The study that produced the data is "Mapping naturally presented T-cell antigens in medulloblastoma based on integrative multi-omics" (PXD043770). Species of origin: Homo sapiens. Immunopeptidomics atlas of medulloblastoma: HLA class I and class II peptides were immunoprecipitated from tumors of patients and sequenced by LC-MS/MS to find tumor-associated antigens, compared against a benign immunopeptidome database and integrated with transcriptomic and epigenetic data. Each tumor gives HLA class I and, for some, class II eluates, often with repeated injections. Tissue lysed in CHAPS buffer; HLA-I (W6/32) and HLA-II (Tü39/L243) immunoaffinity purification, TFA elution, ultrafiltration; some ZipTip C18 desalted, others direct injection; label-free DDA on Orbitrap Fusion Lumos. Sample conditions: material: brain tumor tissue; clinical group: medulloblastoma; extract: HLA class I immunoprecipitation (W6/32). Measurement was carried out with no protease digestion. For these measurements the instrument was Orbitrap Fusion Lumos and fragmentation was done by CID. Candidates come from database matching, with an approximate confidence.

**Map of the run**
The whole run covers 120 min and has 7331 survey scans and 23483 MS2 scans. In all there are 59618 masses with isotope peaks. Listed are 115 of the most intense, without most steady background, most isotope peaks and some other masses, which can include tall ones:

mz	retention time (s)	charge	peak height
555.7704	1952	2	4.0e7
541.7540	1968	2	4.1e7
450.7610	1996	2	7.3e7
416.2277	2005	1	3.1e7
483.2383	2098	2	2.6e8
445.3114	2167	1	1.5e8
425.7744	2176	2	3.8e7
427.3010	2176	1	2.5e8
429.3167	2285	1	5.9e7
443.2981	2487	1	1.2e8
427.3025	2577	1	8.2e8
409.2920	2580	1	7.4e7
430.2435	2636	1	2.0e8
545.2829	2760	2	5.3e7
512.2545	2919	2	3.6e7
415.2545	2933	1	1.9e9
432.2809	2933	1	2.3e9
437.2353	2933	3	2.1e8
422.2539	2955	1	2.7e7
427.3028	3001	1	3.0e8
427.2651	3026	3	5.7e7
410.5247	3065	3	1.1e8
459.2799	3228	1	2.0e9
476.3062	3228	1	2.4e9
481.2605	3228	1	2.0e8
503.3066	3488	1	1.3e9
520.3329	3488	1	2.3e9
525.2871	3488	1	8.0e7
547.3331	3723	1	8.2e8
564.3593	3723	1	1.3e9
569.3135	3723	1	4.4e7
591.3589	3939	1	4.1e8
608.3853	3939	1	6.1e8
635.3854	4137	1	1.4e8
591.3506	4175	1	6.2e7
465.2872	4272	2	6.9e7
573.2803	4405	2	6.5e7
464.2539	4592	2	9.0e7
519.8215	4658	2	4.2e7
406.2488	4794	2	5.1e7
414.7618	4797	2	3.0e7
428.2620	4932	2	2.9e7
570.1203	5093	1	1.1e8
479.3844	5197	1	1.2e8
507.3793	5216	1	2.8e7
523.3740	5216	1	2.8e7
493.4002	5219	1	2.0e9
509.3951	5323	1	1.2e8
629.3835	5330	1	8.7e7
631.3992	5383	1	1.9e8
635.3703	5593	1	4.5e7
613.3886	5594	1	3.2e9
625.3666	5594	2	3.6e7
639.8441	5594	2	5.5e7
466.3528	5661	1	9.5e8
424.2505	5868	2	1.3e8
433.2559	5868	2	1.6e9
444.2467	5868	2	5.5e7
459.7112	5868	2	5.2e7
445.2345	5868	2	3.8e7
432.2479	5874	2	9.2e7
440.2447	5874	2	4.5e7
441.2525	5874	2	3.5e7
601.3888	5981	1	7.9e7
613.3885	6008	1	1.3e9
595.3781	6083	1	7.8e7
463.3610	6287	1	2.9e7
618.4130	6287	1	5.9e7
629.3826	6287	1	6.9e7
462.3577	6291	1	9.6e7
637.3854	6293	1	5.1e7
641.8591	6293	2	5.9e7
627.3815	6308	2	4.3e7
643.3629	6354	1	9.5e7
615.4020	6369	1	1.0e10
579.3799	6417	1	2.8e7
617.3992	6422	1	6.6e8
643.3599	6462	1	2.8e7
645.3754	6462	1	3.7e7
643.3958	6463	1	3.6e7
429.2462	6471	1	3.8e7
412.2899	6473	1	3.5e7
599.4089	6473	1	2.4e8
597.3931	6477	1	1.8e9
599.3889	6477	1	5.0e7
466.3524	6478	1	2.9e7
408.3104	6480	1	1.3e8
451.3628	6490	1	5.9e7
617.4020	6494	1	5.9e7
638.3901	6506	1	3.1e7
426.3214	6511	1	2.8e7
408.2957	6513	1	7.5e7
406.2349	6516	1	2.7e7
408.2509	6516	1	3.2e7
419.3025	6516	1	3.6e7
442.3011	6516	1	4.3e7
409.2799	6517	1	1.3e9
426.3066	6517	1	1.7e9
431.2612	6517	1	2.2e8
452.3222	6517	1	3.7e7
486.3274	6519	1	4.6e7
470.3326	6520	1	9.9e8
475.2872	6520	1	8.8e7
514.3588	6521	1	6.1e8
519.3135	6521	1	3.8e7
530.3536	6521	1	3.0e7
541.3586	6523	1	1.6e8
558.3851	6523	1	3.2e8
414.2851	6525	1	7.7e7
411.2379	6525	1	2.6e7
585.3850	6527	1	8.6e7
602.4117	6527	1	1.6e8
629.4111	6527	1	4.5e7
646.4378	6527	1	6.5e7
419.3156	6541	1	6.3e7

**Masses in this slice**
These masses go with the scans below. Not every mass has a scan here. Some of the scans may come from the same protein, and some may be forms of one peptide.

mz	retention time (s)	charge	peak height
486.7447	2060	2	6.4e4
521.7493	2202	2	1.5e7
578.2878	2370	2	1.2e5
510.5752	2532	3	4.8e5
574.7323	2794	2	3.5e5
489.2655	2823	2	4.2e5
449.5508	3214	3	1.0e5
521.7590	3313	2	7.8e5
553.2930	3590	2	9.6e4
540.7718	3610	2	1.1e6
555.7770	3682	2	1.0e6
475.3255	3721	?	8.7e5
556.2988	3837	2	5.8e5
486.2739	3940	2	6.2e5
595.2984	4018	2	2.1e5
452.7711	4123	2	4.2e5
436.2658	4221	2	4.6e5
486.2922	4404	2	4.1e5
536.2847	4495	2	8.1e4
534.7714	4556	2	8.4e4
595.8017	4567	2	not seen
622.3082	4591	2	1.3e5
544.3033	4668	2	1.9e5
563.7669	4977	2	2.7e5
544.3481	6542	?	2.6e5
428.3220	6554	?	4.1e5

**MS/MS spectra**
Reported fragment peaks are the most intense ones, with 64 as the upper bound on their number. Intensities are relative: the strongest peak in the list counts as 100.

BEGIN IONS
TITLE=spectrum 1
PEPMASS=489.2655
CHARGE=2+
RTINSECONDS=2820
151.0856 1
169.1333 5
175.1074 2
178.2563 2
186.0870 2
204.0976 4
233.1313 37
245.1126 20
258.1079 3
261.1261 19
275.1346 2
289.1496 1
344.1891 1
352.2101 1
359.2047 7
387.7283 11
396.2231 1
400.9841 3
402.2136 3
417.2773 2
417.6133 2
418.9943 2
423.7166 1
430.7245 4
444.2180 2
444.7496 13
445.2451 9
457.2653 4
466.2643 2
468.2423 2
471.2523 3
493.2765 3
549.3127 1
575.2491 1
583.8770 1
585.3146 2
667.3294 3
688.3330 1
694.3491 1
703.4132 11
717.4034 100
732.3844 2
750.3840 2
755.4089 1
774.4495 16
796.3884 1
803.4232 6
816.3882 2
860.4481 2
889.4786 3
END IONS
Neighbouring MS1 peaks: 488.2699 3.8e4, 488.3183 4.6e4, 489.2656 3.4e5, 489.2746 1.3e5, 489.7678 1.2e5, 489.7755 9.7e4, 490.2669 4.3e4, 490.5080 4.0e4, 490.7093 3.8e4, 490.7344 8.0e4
Identified fragments: 175.1074 (y2); 549.3127 (y5); 717.4034 (y7); 359.2047 (y7^2+); 261.1261 (b2); 585.3146 (b5); 732.3844 (b6); 803.4232 (b7); 402.2136 (b7^2+); 860.4481 (b8); 430.7245 (b8^2+); 233.1313 (a2); 457.2653 (precursor-CH4SO^2+)
Best hit: M[Oxidation]IPARFAGV - firm
Protein: von Willebrand factor (VWF, P04275)
Probably mixed in: HLIEPLANA, 2+, precursor 489.27. Ions: 204.0976 (y2); 275.1346 (y3); 493.2765 (b4); 703.4132 (b6); 774.4495 (b7)

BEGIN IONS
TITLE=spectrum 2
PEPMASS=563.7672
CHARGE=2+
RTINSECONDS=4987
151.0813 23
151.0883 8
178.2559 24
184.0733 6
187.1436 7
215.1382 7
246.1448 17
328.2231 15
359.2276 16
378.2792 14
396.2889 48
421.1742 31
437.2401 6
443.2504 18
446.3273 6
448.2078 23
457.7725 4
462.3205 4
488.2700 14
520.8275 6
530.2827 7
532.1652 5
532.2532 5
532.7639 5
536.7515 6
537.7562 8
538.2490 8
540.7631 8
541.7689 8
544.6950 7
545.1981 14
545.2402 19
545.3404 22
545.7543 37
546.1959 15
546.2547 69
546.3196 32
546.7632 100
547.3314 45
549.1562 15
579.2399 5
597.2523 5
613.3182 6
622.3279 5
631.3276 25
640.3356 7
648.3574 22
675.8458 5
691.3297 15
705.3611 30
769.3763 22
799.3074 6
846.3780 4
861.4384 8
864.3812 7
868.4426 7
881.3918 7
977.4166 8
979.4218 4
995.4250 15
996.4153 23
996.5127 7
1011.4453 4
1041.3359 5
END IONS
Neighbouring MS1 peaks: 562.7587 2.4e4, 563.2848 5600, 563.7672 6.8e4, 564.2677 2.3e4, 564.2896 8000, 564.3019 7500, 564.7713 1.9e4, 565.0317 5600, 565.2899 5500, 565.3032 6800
Identified fragments: nothing assigned
Best hit: unassigned

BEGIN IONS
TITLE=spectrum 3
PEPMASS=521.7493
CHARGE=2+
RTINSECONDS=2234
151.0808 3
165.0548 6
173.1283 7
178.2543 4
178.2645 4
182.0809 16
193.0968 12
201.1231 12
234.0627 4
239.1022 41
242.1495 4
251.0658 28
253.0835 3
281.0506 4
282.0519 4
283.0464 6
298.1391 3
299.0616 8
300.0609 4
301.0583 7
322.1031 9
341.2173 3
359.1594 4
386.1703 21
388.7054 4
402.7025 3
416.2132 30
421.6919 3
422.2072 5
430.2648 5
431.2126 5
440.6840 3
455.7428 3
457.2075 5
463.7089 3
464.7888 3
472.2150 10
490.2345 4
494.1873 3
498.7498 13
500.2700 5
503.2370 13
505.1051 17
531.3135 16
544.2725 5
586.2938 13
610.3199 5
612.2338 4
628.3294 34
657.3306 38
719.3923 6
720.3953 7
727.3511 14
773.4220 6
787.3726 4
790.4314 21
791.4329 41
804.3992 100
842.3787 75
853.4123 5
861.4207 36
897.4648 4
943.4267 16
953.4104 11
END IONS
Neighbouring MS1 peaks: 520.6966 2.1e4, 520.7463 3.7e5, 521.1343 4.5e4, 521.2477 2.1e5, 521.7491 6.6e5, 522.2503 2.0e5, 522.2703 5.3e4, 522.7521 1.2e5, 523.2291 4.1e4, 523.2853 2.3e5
Identified fragments: 182.0809 (y1); 239.1022 (y2); 386.1703 (y3); 457.2075 (y4); 727.3511 (y6); 842.3787 (y7); 421.6919 (y7^2+); 943.4267 (y8); 472.2150 (y8^2+); 201.1231 (b2); 586.2938 (b5); 657.3306 (b6); 804.3992 (b7); 402.7025 (b7^2+); 861.4207 (b8); 431.2126 (b8^2+); 298.1391 (b3-H2O); 787.3726 (b7-NH3); 422.2072 (b8-H2O^2+); 173.1283 (a2)
Best hit: VTDNRAFGY - firm
Protein: Disabled homolog 2 (DAB2, P98082)

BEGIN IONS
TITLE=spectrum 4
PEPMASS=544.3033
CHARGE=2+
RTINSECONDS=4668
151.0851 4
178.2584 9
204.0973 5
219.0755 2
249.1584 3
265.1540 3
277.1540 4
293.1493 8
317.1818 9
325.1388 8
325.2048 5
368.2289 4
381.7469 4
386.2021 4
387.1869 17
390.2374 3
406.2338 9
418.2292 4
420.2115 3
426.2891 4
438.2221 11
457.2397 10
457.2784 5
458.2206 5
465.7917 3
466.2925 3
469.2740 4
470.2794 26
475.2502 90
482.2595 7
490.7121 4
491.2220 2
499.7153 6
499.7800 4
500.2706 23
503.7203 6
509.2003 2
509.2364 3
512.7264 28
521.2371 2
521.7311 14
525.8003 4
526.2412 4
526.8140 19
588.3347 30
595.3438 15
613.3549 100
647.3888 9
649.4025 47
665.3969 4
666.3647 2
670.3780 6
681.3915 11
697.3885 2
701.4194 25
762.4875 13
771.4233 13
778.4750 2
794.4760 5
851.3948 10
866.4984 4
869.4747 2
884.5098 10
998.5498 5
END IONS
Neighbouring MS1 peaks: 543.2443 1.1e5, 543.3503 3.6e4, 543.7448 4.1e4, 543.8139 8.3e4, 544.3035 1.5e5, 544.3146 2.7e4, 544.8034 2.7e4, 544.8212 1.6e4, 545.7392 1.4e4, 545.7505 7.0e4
Identified fragments: 204.0973 (y2); 317.1818 (y3); 418.2292 (y4); 475.2502 (y5); 588.3347 (y6); 701.4194 (y7); 387.1869 (b4); 500.2706 (b5); 613.3549 (b6); 670.3780 (b7); 771.4233 (b8); 884.5098 (b9); 998.5498 (b10); 457.2397 (y5-H2O); 458.2206 (y5-NH3); 869.4747 (y9-H2O); 482.2595 (b5-H2O); 595.3438 (b6-H2O); 866.4984 (b9-H2O); 386.2021 (internal GTLN)
Best hit: SLGELIGTLNA - firm
Protein: Triosephosphate isomerase (TPI1, P60174)

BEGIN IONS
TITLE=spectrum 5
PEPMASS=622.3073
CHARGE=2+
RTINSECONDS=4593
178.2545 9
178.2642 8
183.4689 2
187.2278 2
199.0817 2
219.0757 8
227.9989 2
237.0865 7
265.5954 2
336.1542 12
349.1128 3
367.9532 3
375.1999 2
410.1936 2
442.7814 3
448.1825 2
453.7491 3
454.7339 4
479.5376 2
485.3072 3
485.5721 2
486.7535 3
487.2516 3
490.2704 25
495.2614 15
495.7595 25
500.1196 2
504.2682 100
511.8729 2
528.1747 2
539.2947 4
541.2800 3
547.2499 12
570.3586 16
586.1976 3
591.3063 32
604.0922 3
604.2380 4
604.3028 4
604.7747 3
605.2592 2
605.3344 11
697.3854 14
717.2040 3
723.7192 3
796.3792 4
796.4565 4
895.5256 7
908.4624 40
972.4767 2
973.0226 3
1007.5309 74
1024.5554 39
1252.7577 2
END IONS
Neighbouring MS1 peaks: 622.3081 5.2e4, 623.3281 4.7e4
Identified fragments: nothing assigned
Best hit: no confident match

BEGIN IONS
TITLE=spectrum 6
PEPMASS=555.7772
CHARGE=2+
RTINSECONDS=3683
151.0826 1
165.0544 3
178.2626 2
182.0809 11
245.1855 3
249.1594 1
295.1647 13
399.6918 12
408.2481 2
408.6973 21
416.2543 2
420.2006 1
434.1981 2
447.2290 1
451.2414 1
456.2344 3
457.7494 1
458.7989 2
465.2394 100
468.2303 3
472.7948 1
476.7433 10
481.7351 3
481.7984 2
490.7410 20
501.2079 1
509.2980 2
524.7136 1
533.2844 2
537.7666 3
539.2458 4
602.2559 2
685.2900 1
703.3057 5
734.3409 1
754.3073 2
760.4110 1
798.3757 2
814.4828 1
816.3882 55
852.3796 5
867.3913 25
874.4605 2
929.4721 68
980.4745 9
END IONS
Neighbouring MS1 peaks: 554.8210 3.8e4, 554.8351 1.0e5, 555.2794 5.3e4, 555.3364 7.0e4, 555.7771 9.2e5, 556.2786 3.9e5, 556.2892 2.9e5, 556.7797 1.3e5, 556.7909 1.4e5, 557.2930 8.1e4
Identified fragments: 182.0809 (y1); 295.1647 (y2); 408.2481 (y3); 509.2980 (y4); 501.2079 (b4); 602.2559 (b5); 703.3057 (b6); 816.3882 (b7); 408.6973 (b7^2+); 929.4721 (b8); 465.2394 (b8^2+); 685.2900 (b6-H2O); 798.3757 (b7-H2O); 399.6918 (b7-H2O^2+); 456.2344 (b8-H2O^2+)
Best hit: HSEFTTLLY - firm
Protein: General transcription factor II-I repeat domain-containing protein 2A (GTF2IRD2, Q86UP8) (or a close relative)

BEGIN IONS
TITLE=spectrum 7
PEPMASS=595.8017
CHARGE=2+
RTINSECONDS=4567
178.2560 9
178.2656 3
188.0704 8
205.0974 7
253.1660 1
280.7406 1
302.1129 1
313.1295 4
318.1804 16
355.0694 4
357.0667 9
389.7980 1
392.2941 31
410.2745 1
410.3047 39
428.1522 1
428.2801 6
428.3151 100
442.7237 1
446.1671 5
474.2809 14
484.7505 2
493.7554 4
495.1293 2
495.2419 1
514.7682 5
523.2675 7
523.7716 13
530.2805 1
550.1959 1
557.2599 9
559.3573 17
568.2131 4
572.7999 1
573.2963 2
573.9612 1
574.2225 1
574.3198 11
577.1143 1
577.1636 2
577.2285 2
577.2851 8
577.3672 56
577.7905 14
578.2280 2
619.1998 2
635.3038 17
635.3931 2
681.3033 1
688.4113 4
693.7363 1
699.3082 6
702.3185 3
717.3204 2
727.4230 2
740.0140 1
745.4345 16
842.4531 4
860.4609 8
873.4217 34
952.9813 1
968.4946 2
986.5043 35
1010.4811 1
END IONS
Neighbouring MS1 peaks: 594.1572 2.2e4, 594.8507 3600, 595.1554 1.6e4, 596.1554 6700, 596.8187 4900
Identified fragments: 205.0974 (y1); 318.1804 (y2); 474.2809 (y3); 688.4113 (y5); 745.4345 (y6); 860.4609 (y7); 523.7716 (y8^2+); 446.1671 (b4); 717.3204 (b7); 873.4217 (b8); 986.5043 (b9); 493.7554 (b9^2+); 727.4230 (y6-H2O); 842.4531 (y7-H2O); 514.7682 (y8-H2O^2+); 313.1295 (b3-H2O); 428.1522 (b4-H2O); 699.3082 (b7-H2O); 968.4946 (b9-H2O); 484.7505 (b9-H2O^2+)
Best hit: GSWDGTLRLW - firm
Protein: Small ribosomal subunit protein RACK1 (RACK1, P63244)

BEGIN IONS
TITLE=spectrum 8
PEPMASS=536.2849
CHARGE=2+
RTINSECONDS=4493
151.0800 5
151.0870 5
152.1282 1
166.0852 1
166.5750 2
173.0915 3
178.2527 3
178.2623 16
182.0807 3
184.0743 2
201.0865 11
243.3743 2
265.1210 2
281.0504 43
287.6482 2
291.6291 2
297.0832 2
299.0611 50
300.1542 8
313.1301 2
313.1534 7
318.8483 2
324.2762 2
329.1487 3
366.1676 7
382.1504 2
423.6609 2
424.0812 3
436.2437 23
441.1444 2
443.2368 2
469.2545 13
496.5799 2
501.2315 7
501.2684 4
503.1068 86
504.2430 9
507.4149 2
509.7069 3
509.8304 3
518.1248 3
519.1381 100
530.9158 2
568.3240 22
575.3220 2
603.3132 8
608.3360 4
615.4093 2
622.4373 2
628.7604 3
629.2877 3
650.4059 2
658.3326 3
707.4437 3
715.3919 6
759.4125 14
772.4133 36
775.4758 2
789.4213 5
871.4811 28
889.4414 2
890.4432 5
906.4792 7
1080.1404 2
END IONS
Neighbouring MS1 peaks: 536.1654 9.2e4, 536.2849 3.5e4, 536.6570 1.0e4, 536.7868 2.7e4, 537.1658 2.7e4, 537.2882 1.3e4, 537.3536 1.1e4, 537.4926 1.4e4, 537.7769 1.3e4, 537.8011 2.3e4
Identified fragments: 166.0852 (y1); 313.1534 (y2); 469.2545 (y3); 568.3240 (y4); 715.3919 (y5); 772.4133 (y6); 871.4811 (y7); 436.2437 (y7^2+); 201.0865 (b2); 300.1542 (b3); 504.2430 (b5); 603.3132 (b6); 759.4125 (b7); 906.4792 (b8); 173.0915 (a2)
Best hit: AEVGFVRFF - firm
Protein: DNA mismatch repair protein Msh2 (MSH2, P43246)

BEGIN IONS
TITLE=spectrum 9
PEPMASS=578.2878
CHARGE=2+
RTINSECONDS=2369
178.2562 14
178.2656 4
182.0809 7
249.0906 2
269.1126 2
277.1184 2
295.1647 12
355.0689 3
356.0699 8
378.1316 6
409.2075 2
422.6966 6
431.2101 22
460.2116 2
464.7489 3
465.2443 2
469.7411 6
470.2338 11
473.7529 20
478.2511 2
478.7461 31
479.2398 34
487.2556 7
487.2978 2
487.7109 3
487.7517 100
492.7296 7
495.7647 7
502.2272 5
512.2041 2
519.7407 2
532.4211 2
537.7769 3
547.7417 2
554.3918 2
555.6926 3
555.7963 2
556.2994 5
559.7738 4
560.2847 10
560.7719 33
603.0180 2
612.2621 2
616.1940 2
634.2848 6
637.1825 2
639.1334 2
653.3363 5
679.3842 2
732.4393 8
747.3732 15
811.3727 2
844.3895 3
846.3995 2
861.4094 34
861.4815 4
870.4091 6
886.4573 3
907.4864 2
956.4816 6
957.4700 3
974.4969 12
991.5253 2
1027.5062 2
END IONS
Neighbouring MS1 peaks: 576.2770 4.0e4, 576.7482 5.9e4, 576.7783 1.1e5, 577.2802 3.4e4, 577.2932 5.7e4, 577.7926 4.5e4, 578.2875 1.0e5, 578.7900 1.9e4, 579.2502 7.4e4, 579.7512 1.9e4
Identified fragments: 182.0809 (y1); 295.1647 (y2); 409.2075 (y3); 907.4864 (y7); 249.0906 (b2); 378.1316 (b3); 634.2848 (b5); 747.3732 (b6); 861.4094 (b7); 431.2101 (b7^2+); 974.4969 (b8); 487.7517 (b8^2+); 495.7647 (y8-H2O^2+); 844.3895 (b7-NH3); 422.6966 (b7-NH3^2+); 956.4816 (b8-H2O); 957.4700 (b8-NH3); 478.7461 (b8-H2O^2+); 479.2398 (b8-NH3^2+)
Best hit: M[Oxidation]TEKQLNLY - firm
Protein: Succinate dehydrogenase assembly factor 2, mitochondrial (SDHAF2, Q9NX18)

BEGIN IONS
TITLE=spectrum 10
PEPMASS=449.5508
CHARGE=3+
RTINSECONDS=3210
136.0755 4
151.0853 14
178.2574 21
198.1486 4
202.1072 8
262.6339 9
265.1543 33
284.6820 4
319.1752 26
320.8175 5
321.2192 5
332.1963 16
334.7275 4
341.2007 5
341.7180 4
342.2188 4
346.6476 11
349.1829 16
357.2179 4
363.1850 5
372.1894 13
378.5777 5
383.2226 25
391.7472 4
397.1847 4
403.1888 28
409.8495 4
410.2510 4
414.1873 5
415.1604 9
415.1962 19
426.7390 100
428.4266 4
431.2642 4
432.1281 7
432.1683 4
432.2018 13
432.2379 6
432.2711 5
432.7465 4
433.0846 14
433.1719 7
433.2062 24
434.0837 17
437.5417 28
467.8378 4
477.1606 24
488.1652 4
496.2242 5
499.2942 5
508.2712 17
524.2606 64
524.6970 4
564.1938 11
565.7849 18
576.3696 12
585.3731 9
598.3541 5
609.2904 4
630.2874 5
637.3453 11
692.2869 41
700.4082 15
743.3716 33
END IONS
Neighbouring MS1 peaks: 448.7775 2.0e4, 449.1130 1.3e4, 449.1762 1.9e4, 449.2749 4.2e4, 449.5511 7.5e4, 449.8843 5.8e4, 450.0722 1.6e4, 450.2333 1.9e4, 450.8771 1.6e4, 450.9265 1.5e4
Identified fragments: 524.2606 (y3); 262.6339 (y3^2+); 637.3453 (y4); 319.1752 (y4^2+); 383.2226 (y5^2+); 426.7390 (y6^2+); 508.2712 (y7^2+); 565.7849 (y8^2+); 477.1606 (b4-H2O); 564.1938 (b5-H2O); 692.2869 (b6-H2O); 346.6476 (b6-H2O^2+); 403.1888 (b7-H2O^2+); 496.2242 (b8-H2O^2+); 136.0755 (Y immonium)
Best hit: ESDYSKLWRY - firm
Protein: Prolyl endopeptidase FAP (FAP, Q12884)

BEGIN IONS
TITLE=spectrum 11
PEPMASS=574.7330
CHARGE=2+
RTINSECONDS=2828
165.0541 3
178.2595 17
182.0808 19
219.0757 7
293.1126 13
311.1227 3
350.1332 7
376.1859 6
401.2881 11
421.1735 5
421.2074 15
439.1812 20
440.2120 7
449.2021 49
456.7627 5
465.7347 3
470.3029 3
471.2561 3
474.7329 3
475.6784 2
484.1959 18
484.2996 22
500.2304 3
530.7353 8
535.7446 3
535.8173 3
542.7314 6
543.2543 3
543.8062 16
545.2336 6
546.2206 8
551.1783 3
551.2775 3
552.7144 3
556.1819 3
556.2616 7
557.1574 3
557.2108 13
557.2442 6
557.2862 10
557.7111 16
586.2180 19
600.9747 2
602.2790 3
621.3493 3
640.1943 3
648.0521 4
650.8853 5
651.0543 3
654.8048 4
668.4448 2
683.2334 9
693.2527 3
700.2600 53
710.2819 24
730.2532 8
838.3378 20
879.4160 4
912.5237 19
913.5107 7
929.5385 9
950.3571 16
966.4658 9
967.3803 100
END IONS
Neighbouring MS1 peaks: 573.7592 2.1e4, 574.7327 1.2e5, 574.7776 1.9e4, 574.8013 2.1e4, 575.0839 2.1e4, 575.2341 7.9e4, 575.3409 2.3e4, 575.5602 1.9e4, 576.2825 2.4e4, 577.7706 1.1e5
Identified fragments: 182.0808 (y1); 311.1227 (y2); 439.1812 (y3); 586.2180 (y4); 700.2600 (y5); 350.1332 (b3); 449.2021 (b4); 710.2819 (b6); 838.3378 (b7); 967.3803 (b8); 293.1126 (y2-H2O); 421.1735 (y3-H2O); 683.2334 (y5-NH3); 545.2336 (b5-H2O); 546.2206 (b5-NH3); 693.2527 (b6-NH3); 950.3571 (b8-NH3); 421.2074 (a4); 542.7314 (precursor-CH4SO^2+)
Best hit: FSDVNM[Oxidation]QEY - firm
Protein: Nuclear autoantigen Sp-100 (SP100, P23497)

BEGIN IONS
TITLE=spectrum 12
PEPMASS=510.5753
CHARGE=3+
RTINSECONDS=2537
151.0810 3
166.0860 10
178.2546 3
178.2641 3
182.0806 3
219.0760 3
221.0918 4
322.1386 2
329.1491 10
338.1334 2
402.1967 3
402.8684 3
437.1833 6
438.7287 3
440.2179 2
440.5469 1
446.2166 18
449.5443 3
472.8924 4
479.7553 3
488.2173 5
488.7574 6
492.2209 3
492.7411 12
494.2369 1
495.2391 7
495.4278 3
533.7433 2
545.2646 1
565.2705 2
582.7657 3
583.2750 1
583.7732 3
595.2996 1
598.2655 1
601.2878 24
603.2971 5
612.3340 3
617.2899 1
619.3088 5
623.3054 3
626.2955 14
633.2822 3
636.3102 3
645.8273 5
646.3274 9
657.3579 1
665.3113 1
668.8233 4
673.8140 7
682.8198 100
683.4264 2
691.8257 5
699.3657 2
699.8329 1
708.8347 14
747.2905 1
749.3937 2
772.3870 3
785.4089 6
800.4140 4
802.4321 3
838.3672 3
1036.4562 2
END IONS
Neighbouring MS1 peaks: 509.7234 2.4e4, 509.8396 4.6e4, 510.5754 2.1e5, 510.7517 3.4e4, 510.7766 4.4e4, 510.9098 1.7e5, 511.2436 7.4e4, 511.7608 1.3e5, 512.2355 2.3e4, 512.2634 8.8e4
Identified fragments: nothing assigned
Best hit: no confident match

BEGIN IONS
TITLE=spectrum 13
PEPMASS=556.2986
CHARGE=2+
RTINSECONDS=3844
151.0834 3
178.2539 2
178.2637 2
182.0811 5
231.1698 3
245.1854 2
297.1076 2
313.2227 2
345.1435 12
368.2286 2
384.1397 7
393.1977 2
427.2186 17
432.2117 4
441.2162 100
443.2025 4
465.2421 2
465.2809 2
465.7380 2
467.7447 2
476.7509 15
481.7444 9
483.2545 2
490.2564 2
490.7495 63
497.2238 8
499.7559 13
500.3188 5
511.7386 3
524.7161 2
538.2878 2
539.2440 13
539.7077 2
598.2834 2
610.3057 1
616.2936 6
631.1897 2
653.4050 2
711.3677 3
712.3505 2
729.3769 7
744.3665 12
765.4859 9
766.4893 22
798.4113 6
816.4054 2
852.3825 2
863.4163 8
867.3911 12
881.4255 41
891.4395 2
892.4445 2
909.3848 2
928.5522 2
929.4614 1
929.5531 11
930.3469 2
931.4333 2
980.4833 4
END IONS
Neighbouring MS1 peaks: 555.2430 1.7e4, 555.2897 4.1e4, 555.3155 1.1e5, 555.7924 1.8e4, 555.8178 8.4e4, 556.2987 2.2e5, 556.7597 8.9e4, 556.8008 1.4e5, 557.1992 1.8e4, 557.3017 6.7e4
Identified fragments: 231.1698 (y2); 368.2286 (y3); 483.2545 (y4); 744.3665 (b6); 881.4255 (b7); 441.2162 (b7^2+); 490.7495 (b8^2+); 465.2421 (b4-NH3); 863.4163 (b7-H2O); 432.2117 (b7-H2O^2+); 481.7444 (b8-H2O^2+)
Best hit: [Gln->pyro-Glu]-QTIRFDHVI - firm
Protein: Complement C1q subcomponent subunit B (C1QB, P02746)

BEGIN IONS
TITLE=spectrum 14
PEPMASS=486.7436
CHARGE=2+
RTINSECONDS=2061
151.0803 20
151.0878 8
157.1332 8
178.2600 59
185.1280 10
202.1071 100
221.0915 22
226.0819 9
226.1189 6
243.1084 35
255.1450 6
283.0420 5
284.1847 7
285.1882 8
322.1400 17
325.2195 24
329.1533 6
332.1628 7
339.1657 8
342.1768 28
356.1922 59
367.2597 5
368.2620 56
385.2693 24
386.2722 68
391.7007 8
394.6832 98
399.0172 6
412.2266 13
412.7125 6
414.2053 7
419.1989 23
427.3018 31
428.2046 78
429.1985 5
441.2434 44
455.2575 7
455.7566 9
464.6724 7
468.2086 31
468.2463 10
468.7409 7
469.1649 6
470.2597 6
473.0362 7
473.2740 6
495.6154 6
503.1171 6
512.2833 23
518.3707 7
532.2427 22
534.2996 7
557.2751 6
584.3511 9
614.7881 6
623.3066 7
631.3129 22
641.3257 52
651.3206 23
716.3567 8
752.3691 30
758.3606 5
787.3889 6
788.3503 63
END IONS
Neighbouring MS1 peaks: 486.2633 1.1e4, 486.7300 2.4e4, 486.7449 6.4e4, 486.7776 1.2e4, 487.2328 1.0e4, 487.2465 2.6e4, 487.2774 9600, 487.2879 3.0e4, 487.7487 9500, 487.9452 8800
Identified fragments: 255.1450 (y2); 342.1768 (y3); 441.2434 (y4); 512.2833 (y5); 641.3257 (y6); 394.6832 (y7^2+); 185.1280 (b2); 332.1628 (b3); 532.2427 (b5); 631.3129 (b6); 428.2046 (b8^2+); 468.2463 (b5-CH4SO); 419.1989 (b8-H2O^2+); 157.1332 (a2)
Best hit: ALM[Oxidation]EAVSHV - firm
Protein: Brefeldin A-inhibited guanine nucleotide-exchange protein 1 (ARFGEF1, Q9Y6D6)

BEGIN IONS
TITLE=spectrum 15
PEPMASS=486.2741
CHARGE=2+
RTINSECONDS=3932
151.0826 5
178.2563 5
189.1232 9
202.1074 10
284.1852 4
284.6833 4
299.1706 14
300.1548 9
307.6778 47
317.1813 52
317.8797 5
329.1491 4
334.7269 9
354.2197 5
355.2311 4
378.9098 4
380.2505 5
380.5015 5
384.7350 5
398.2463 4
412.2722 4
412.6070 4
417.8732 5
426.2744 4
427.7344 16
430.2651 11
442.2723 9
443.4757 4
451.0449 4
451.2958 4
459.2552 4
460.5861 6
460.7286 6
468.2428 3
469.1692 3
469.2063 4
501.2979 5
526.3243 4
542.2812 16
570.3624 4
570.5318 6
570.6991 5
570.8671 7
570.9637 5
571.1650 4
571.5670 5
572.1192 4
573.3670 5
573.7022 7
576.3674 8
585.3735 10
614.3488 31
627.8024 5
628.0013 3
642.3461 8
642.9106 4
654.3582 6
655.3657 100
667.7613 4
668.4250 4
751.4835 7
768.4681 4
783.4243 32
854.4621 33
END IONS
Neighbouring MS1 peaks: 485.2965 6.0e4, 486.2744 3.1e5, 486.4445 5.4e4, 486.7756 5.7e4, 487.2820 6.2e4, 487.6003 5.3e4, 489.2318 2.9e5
Identified fragments: 189.1232 (y2); 317.1813 (y3); 430.2651 (y4); 501.2979 (y5); 542.2812 (b5); 655.3657 (b6); 783.4243 (b7); 854.4621 (b8); 299.1706 (y3-H2O); 300.1548 (y3-NH3)
Best hit: LLDEAIQAV - firm
Protein: Vacuolar protein sorting-associated protein 35 (VPS35, Q96QK1)

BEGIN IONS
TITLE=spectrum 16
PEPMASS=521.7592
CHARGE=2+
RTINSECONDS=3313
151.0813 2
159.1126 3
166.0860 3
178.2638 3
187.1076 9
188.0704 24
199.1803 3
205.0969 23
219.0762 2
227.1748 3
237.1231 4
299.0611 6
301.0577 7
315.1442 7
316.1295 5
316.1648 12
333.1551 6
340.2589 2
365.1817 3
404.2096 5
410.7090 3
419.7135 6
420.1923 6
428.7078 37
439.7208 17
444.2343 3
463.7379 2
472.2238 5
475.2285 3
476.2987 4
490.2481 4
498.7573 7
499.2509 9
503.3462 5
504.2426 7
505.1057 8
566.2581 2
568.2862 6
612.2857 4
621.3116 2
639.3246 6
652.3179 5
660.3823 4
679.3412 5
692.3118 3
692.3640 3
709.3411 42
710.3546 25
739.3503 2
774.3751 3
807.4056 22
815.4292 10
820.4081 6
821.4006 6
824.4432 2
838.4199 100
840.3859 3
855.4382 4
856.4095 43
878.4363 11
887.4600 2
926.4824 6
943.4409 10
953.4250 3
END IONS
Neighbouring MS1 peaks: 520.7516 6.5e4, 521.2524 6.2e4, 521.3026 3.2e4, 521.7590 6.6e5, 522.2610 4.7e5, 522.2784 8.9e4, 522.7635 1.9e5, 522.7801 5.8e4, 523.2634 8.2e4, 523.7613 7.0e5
Identified fragments: 205.0969 (y1); 333.1551 (y2); 475.2285 (y4); 612.2857 (y5); 709.3411 (y6); 856.4095 (y7); 428.7078 (y7^2+); 943.4409 (y8); 472.2238 (y8^2+); 187.1076 (b2); 568.2862 (b5); 639.3246 (b6); 710.3546 (b7); 838.4199 (b8); 419.7135 (b8^2+); 315.1442 (y2-H2O); 316.1295 (y2-NH3); 692.3118 (y6-NH3); 420.1923 (y7-NH3^2+); 316.1648 (b3-H2O); 621.3116 (b6-H2O); 820.4081 (b8-H2O); 821.4006 (b8-NH3); 410.7090 (b8-H2O^2+); 159.1126 (a2)
Best hit: VSFPHAAQW - firm
Protein: Macrosialin (CD68, P34810)

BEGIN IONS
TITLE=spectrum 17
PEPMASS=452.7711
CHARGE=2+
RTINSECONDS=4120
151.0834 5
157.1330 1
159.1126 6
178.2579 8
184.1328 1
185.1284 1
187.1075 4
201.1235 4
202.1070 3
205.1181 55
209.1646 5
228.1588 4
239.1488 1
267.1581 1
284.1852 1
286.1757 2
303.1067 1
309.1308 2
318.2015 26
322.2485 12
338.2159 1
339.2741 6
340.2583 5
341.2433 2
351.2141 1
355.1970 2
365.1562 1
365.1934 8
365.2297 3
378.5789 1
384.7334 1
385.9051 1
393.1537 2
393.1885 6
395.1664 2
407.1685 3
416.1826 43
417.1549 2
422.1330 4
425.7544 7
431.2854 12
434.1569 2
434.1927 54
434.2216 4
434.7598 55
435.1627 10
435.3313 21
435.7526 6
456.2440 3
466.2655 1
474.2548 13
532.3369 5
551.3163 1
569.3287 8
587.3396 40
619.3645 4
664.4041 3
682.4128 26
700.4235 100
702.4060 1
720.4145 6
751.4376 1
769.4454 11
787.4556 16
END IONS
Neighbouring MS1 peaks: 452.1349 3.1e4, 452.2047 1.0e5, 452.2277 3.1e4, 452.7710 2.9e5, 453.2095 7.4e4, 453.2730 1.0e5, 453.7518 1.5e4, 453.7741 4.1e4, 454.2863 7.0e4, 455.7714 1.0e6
Identified fragments: 205.1181 (y2); 318.2015 (y3); 431.2854 (y4); 532.3369 (y5); 619.3645 (y6); 720.4145 (y7); 185.1284 (b2); 286.1757 (b3); 474.2548 (b5); 587.3396 (b6); 700.4235 (b7); 787.4556 (b8); 187.1075 (y2-H2O); 702.4060 (y7-H2O); 355.1970 (b4-H2O); 456.2440 (b5-H2O); 569.3287 (b6-H2O); 682.4128 (b7-H2O); 769.4454 (b8-H2O); 157.1330 (a2); 201.1235 (internal IS)
Best hit: ALTSTLISV - firm
Protein: Transmembrane glycoprotein NMB (GPNMB, Q14956)

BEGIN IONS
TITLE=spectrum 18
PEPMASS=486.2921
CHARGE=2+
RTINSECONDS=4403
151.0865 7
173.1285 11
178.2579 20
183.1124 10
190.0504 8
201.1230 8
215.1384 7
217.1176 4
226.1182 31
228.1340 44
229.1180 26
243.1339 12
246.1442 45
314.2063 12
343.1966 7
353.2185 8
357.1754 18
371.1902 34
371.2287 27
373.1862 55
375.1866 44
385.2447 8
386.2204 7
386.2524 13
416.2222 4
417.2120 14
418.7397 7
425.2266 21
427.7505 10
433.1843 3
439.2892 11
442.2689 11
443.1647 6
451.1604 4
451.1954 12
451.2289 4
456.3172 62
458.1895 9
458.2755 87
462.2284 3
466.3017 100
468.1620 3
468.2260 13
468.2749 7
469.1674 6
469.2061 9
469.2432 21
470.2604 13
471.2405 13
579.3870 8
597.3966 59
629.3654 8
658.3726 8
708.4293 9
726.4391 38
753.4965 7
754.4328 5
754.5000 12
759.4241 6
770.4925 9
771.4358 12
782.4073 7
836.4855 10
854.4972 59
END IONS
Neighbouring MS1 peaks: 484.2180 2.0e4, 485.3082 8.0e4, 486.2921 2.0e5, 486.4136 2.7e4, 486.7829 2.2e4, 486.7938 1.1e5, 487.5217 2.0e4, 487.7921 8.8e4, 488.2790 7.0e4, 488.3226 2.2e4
Identified fragments: 246.1442 (y2); 375.1866 (y3); 658.3726 (y6); 759.4241 (y7); 314.2063 (b3); 371.2287 (b4); 597.3966 (b6); 726.4391 (b7); 854.4972 (b8); 228.1340 (y2-H2O); 229.1180 (y2-NH3); 357.1754 (y3-H2O); 470.2604 (y4-H2O); 471.2405 (y4-NH3); 353.2185 (b4-H2O); 466.3017 (b5-H2O); 579.3870 (b6-H2O); 708.4293 (b7-H2O); 836.4855 (b8-H2O); 215.1384 (internal LT); 243.1339 (internal LE); 371.1902 (internal LEQ); 385.2447 (internal LTGI)
Best hit: VLTGILEQV - firm
Protein: Vacuolar protein sorting-associated protein 35 (VPS35, Q96QK1)

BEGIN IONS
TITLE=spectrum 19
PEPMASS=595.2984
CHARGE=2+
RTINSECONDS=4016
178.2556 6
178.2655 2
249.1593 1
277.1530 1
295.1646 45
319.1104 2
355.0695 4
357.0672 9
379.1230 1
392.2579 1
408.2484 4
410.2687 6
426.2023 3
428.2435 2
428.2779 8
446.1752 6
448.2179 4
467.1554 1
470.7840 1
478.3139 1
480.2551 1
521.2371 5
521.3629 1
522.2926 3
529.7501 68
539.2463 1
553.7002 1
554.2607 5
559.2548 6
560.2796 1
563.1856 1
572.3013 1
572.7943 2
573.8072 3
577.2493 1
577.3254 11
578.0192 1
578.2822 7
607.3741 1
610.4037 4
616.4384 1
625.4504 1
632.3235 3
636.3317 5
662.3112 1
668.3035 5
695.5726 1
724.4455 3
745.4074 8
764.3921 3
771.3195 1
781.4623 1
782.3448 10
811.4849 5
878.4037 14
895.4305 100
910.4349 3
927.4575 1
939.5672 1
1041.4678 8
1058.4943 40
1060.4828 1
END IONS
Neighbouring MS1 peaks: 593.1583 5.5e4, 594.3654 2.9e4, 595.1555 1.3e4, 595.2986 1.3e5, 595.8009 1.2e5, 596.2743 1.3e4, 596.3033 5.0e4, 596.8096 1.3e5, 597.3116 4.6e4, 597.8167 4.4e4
Identified fragments: 295.1646 (y2); 408.2484 (y3); 522.2926 (y4); 636.3317 (y5); 764.3921 (y6); 927.4575 (y7); 426.2023 (b3); 554.2607 (b4); 668.3035 (b5); 782.3448 (b6); 895.4305 (b7); 1058.4943 (b8); 277.1530 (y2-H2O); 910.4349 (y7-NH3); 878.4037 (b7-NH3); 1041.4678 (b8-NH3)
Best hit: YVYQNNIYL - firm
Protein: Prolyl endopeptidase FAP (FAP, Q12884)

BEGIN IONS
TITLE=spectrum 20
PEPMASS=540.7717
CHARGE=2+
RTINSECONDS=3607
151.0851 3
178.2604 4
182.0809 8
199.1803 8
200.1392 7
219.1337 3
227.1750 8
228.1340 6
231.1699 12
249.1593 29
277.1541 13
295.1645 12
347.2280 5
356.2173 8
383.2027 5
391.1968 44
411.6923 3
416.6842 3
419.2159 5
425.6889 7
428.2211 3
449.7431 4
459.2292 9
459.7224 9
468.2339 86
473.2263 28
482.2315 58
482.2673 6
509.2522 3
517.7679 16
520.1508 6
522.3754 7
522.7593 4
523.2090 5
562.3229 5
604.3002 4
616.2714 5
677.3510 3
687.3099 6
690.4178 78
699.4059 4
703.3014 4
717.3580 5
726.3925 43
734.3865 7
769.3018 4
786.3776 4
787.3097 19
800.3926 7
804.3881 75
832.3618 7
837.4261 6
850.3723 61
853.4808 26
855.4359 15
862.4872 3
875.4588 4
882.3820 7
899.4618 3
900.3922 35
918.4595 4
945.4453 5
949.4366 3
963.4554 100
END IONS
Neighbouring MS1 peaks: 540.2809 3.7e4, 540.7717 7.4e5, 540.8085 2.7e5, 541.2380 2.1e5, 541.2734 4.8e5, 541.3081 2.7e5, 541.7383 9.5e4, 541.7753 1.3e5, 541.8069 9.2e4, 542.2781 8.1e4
Identified fragments: 231.1699 (y2); 717.3580 (y6); 804.3881 (y7); 277.1541 (b2); 616.2714 (b5); 703.3014 (b6); 850.3723 (b7); 425.6889 (b7^2+); 963.4554 (b8); 482.2315 (b8^2+); 786.3776 (y7-H2O); 899.4618 (y8-H2O); 832.3618 (b7-H2O); 416.6842 (b7-H2O^2+); 945.4453 (b8-H2O); 473.2263 (b8-H2O^2+); 249.1593 (a2)
Best hit: YLSDHSFLV - firm
Protein: von Willebrand factor (VWF, P04275)
Probably mixed in: NLYPFVKTV, 2+, precursor 540.81. Ions: 219.1337 (y2); 228.1340 (b2); 347.2280 (y3); 391.1968 (b3); 690.4178 (y6); 734.3865 (b6); 853.4808 (y7)

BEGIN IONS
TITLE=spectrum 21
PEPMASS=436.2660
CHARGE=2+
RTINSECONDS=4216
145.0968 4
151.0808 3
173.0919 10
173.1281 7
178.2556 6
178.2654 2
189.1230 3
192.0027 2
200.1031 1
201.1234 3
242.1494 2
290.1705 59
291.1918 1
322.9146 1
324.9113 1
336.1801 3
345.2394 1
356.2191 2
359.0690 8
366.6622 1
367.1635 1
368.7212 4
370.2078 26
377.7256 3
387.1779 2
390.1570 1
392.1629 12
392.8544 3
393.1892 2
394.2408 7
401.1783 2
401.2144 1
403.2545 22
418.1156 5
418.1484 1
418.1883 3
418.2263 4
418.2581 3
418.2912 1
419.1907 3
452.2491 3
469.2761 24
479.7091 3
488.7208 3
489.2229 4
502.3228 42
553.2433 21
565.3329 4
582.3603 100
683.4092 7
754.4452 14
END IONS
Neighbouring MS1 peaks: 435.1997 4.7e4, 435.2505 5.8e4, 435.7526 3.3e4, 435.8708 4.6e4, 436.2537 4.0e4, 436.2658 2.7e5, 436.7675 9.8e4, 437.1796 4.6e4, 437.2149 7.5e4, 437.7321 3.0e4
Identified fragments: 189.1230 (y2); 290.1705 (y3); 403.2545 (y4); 502.3228 (y5); 242.1494 (b3); 370.2078 (b4); 469.2761 (b5); 582.3603 (b6); 683.4092 (b7); 754.4452 (b8); 452.2491 (b5-NH3); 565.3329 (b6-NH3); 145.0968 (internal TA-CO); 173.0919 (internal TA); 200.1031 (internal AQ)
Best hit: GLAQVITAV - good
Protein: Zinc fingers and homeoboxes protein 1 (ZHX1, Q9UKY1)

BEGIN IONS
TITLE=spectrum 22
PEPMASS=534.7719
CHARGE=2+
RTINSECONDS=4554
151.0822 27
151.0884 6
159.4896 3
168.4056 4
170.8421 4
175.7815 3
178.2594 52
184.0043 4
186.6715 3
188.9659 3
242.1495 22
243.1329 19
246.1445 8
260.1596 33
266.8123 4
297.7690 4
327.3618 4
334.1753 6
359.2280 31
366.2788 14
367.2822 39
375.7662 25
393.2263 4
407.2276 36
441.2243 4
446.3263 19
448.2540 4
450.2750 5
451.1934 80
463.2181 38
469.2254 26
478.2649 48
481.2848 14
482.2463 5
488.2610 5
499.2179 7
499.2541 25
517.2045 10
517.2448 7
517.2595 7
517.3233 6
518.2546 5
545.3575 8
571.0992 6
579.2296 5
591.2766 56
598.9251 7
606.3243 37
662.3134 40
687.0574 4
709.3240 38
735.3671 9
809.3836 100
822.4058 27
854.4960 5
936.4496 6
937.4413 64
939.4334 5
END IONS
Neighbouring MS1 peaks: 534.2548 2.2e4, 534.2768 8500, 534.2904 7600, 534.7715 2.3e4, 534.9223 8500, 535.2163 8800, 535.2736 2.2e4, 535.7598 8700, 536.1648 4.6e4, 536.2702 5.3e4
Identified fragments: 260.1596 (y2); 407.2276 (y3); 478.2649 (y4); 606.3243 (y5); 735.3671 (y6); 334.1753 (b3); 463.2181 (b4); 591.2766 (b5); 662.3134 (b6); 809.3836 (b7); 937.4413 (b8); 242.1495 (y2-H2O); 243.1329 (y2-NH3)
Best hit: GLYEQAFQL - firm
Protein: Tumor necrosis factor receptor type 1-associated DEATH domain protein (TRADD, Q15628)

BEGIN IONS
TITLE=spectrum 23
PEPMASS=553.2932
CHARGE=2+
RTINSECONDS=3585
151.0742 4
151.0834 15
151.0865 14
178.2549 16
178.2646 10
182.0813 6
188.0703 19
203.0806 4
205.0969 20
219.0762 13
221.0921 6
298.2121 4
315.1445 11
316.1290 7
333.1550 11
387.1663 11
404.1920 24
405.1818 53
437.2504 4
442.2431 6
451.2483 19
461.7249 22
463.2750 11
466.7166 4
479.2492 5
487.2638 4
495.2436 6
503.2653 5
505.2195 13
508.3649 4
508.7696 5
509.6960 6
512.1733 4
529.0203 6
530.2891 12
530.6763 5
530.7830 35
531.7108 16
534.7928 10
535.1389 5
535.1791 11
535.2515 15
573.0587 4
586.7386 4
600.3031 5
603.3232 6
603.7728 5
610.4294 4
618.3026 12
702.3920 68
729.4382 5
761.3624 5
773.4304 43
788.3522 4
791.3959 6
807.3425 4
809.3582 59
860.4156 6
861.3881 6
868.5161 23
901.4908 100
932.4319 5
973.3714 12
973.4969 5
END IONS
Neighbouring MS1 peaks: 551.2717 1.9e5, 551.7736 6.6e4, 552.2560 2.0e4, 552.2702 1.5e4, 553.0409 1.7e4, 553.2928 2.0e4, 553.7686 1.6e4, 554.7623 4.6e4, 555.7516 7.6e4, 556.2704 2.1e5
Identified fragments: 205.0969 (y1); 333.1550 (y2); 404.1920 (y3); 503.2653 (y4); 603.3232 (b5); 702.3920 (b6); 773.4304 (b7); 901.4908 (b8); 451.2483 (b8^2+); 315.1445 (y2-H2O); 316.1290 (y2-NH3); 387.1663 (y3-NH3); 442.2431 (b8-H2O^2+)
Best hit: FARDLVAQW - firm
Protein: Elongin-A (ELOA, Q14241)

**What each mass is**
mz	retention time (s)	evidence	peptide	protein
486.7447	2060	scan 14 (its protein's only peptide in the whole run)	ALM[Oxidation]EAVSHV	ARFGEF1 (rests on one peptide)
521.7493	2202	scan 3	VTDNRAFGY	DAB2
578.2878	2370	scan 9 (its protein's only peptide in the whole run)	M[Oxidation]TEKQLNLY	SDHAF2 (rests on one peptide)
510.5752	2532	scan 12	unlabelled	-
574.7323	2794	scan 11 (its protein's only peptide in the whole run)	FSDVNM[Oxidation]QEY	SP100 (rests on one peptide)
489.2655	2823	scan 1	M[Oxidation]IPARFAGV	VWF
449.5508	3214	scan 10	ESDYSKLWRY	FAP
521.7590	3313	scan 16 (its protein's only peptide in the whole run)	VSFPHAAQW	CD68 (rests on one peptide)
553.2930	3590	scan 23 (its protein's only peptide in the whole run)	FARDLVAQW	ELOA (rests on one peptide)
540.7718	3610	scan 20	YLSDHSFLV	VWF
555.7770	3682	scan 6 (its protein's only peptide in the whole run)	HSEFTTLLY	GTF2IRD2 (or a close relative) (rests on one peptide)
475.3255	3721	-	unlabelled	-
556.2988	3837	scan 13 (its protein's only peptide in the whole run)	[Gln->pyro-Glu]-QTIRFDHVI	C1QB (rests on one peptide)
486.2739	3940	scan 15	LLDEAIQAV	VPS35
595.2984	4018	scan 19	YVYQNNIYL	FAP
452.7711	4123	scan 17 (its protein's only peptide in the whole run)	ALTSTLISV	GPNMB (rests on one peptide)
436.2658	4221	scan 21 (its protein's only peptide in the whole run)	GLAQVITAV	ZHX1 (rests on one peptide)
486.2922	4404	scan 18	VLTGILEQV	VPS35
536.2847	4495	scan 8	AEVGFVRFF	MSH2
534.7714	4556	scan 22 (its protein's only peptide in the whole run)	GLYEQAFQL	TRADD (rests on one peptide)
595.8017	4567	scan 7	GSWDGTLRLW	RACK1
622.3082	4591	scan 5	unlabelled	-
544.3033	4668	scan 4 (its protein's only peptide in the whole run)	SLGELIGTLNA	TPI1 (rests on one peptide)
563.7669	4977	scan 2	unlabelled	-
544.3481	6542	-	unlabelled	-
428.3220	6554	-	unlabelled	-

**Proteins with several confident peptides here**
- Scans 1 and 20: 2 peptides of von Willebrand factor (VWF, P04275). These scans cover residues 1-9 and 1584-1592 of its 2813 residues.
- Scans 10 and 19: 2 peptides of Prolyl endopeptidase FAP (FAP, Q12884). These scans cover residues 115-124 and 164-172 of its 760 residues.
- Scans 15 and 18: 2 peptides of Vacuolar protein sorting-associated protein 35 (VPS35, Q96QK1). These scans cover residues 15-23 and 242-250 of its 796 residues.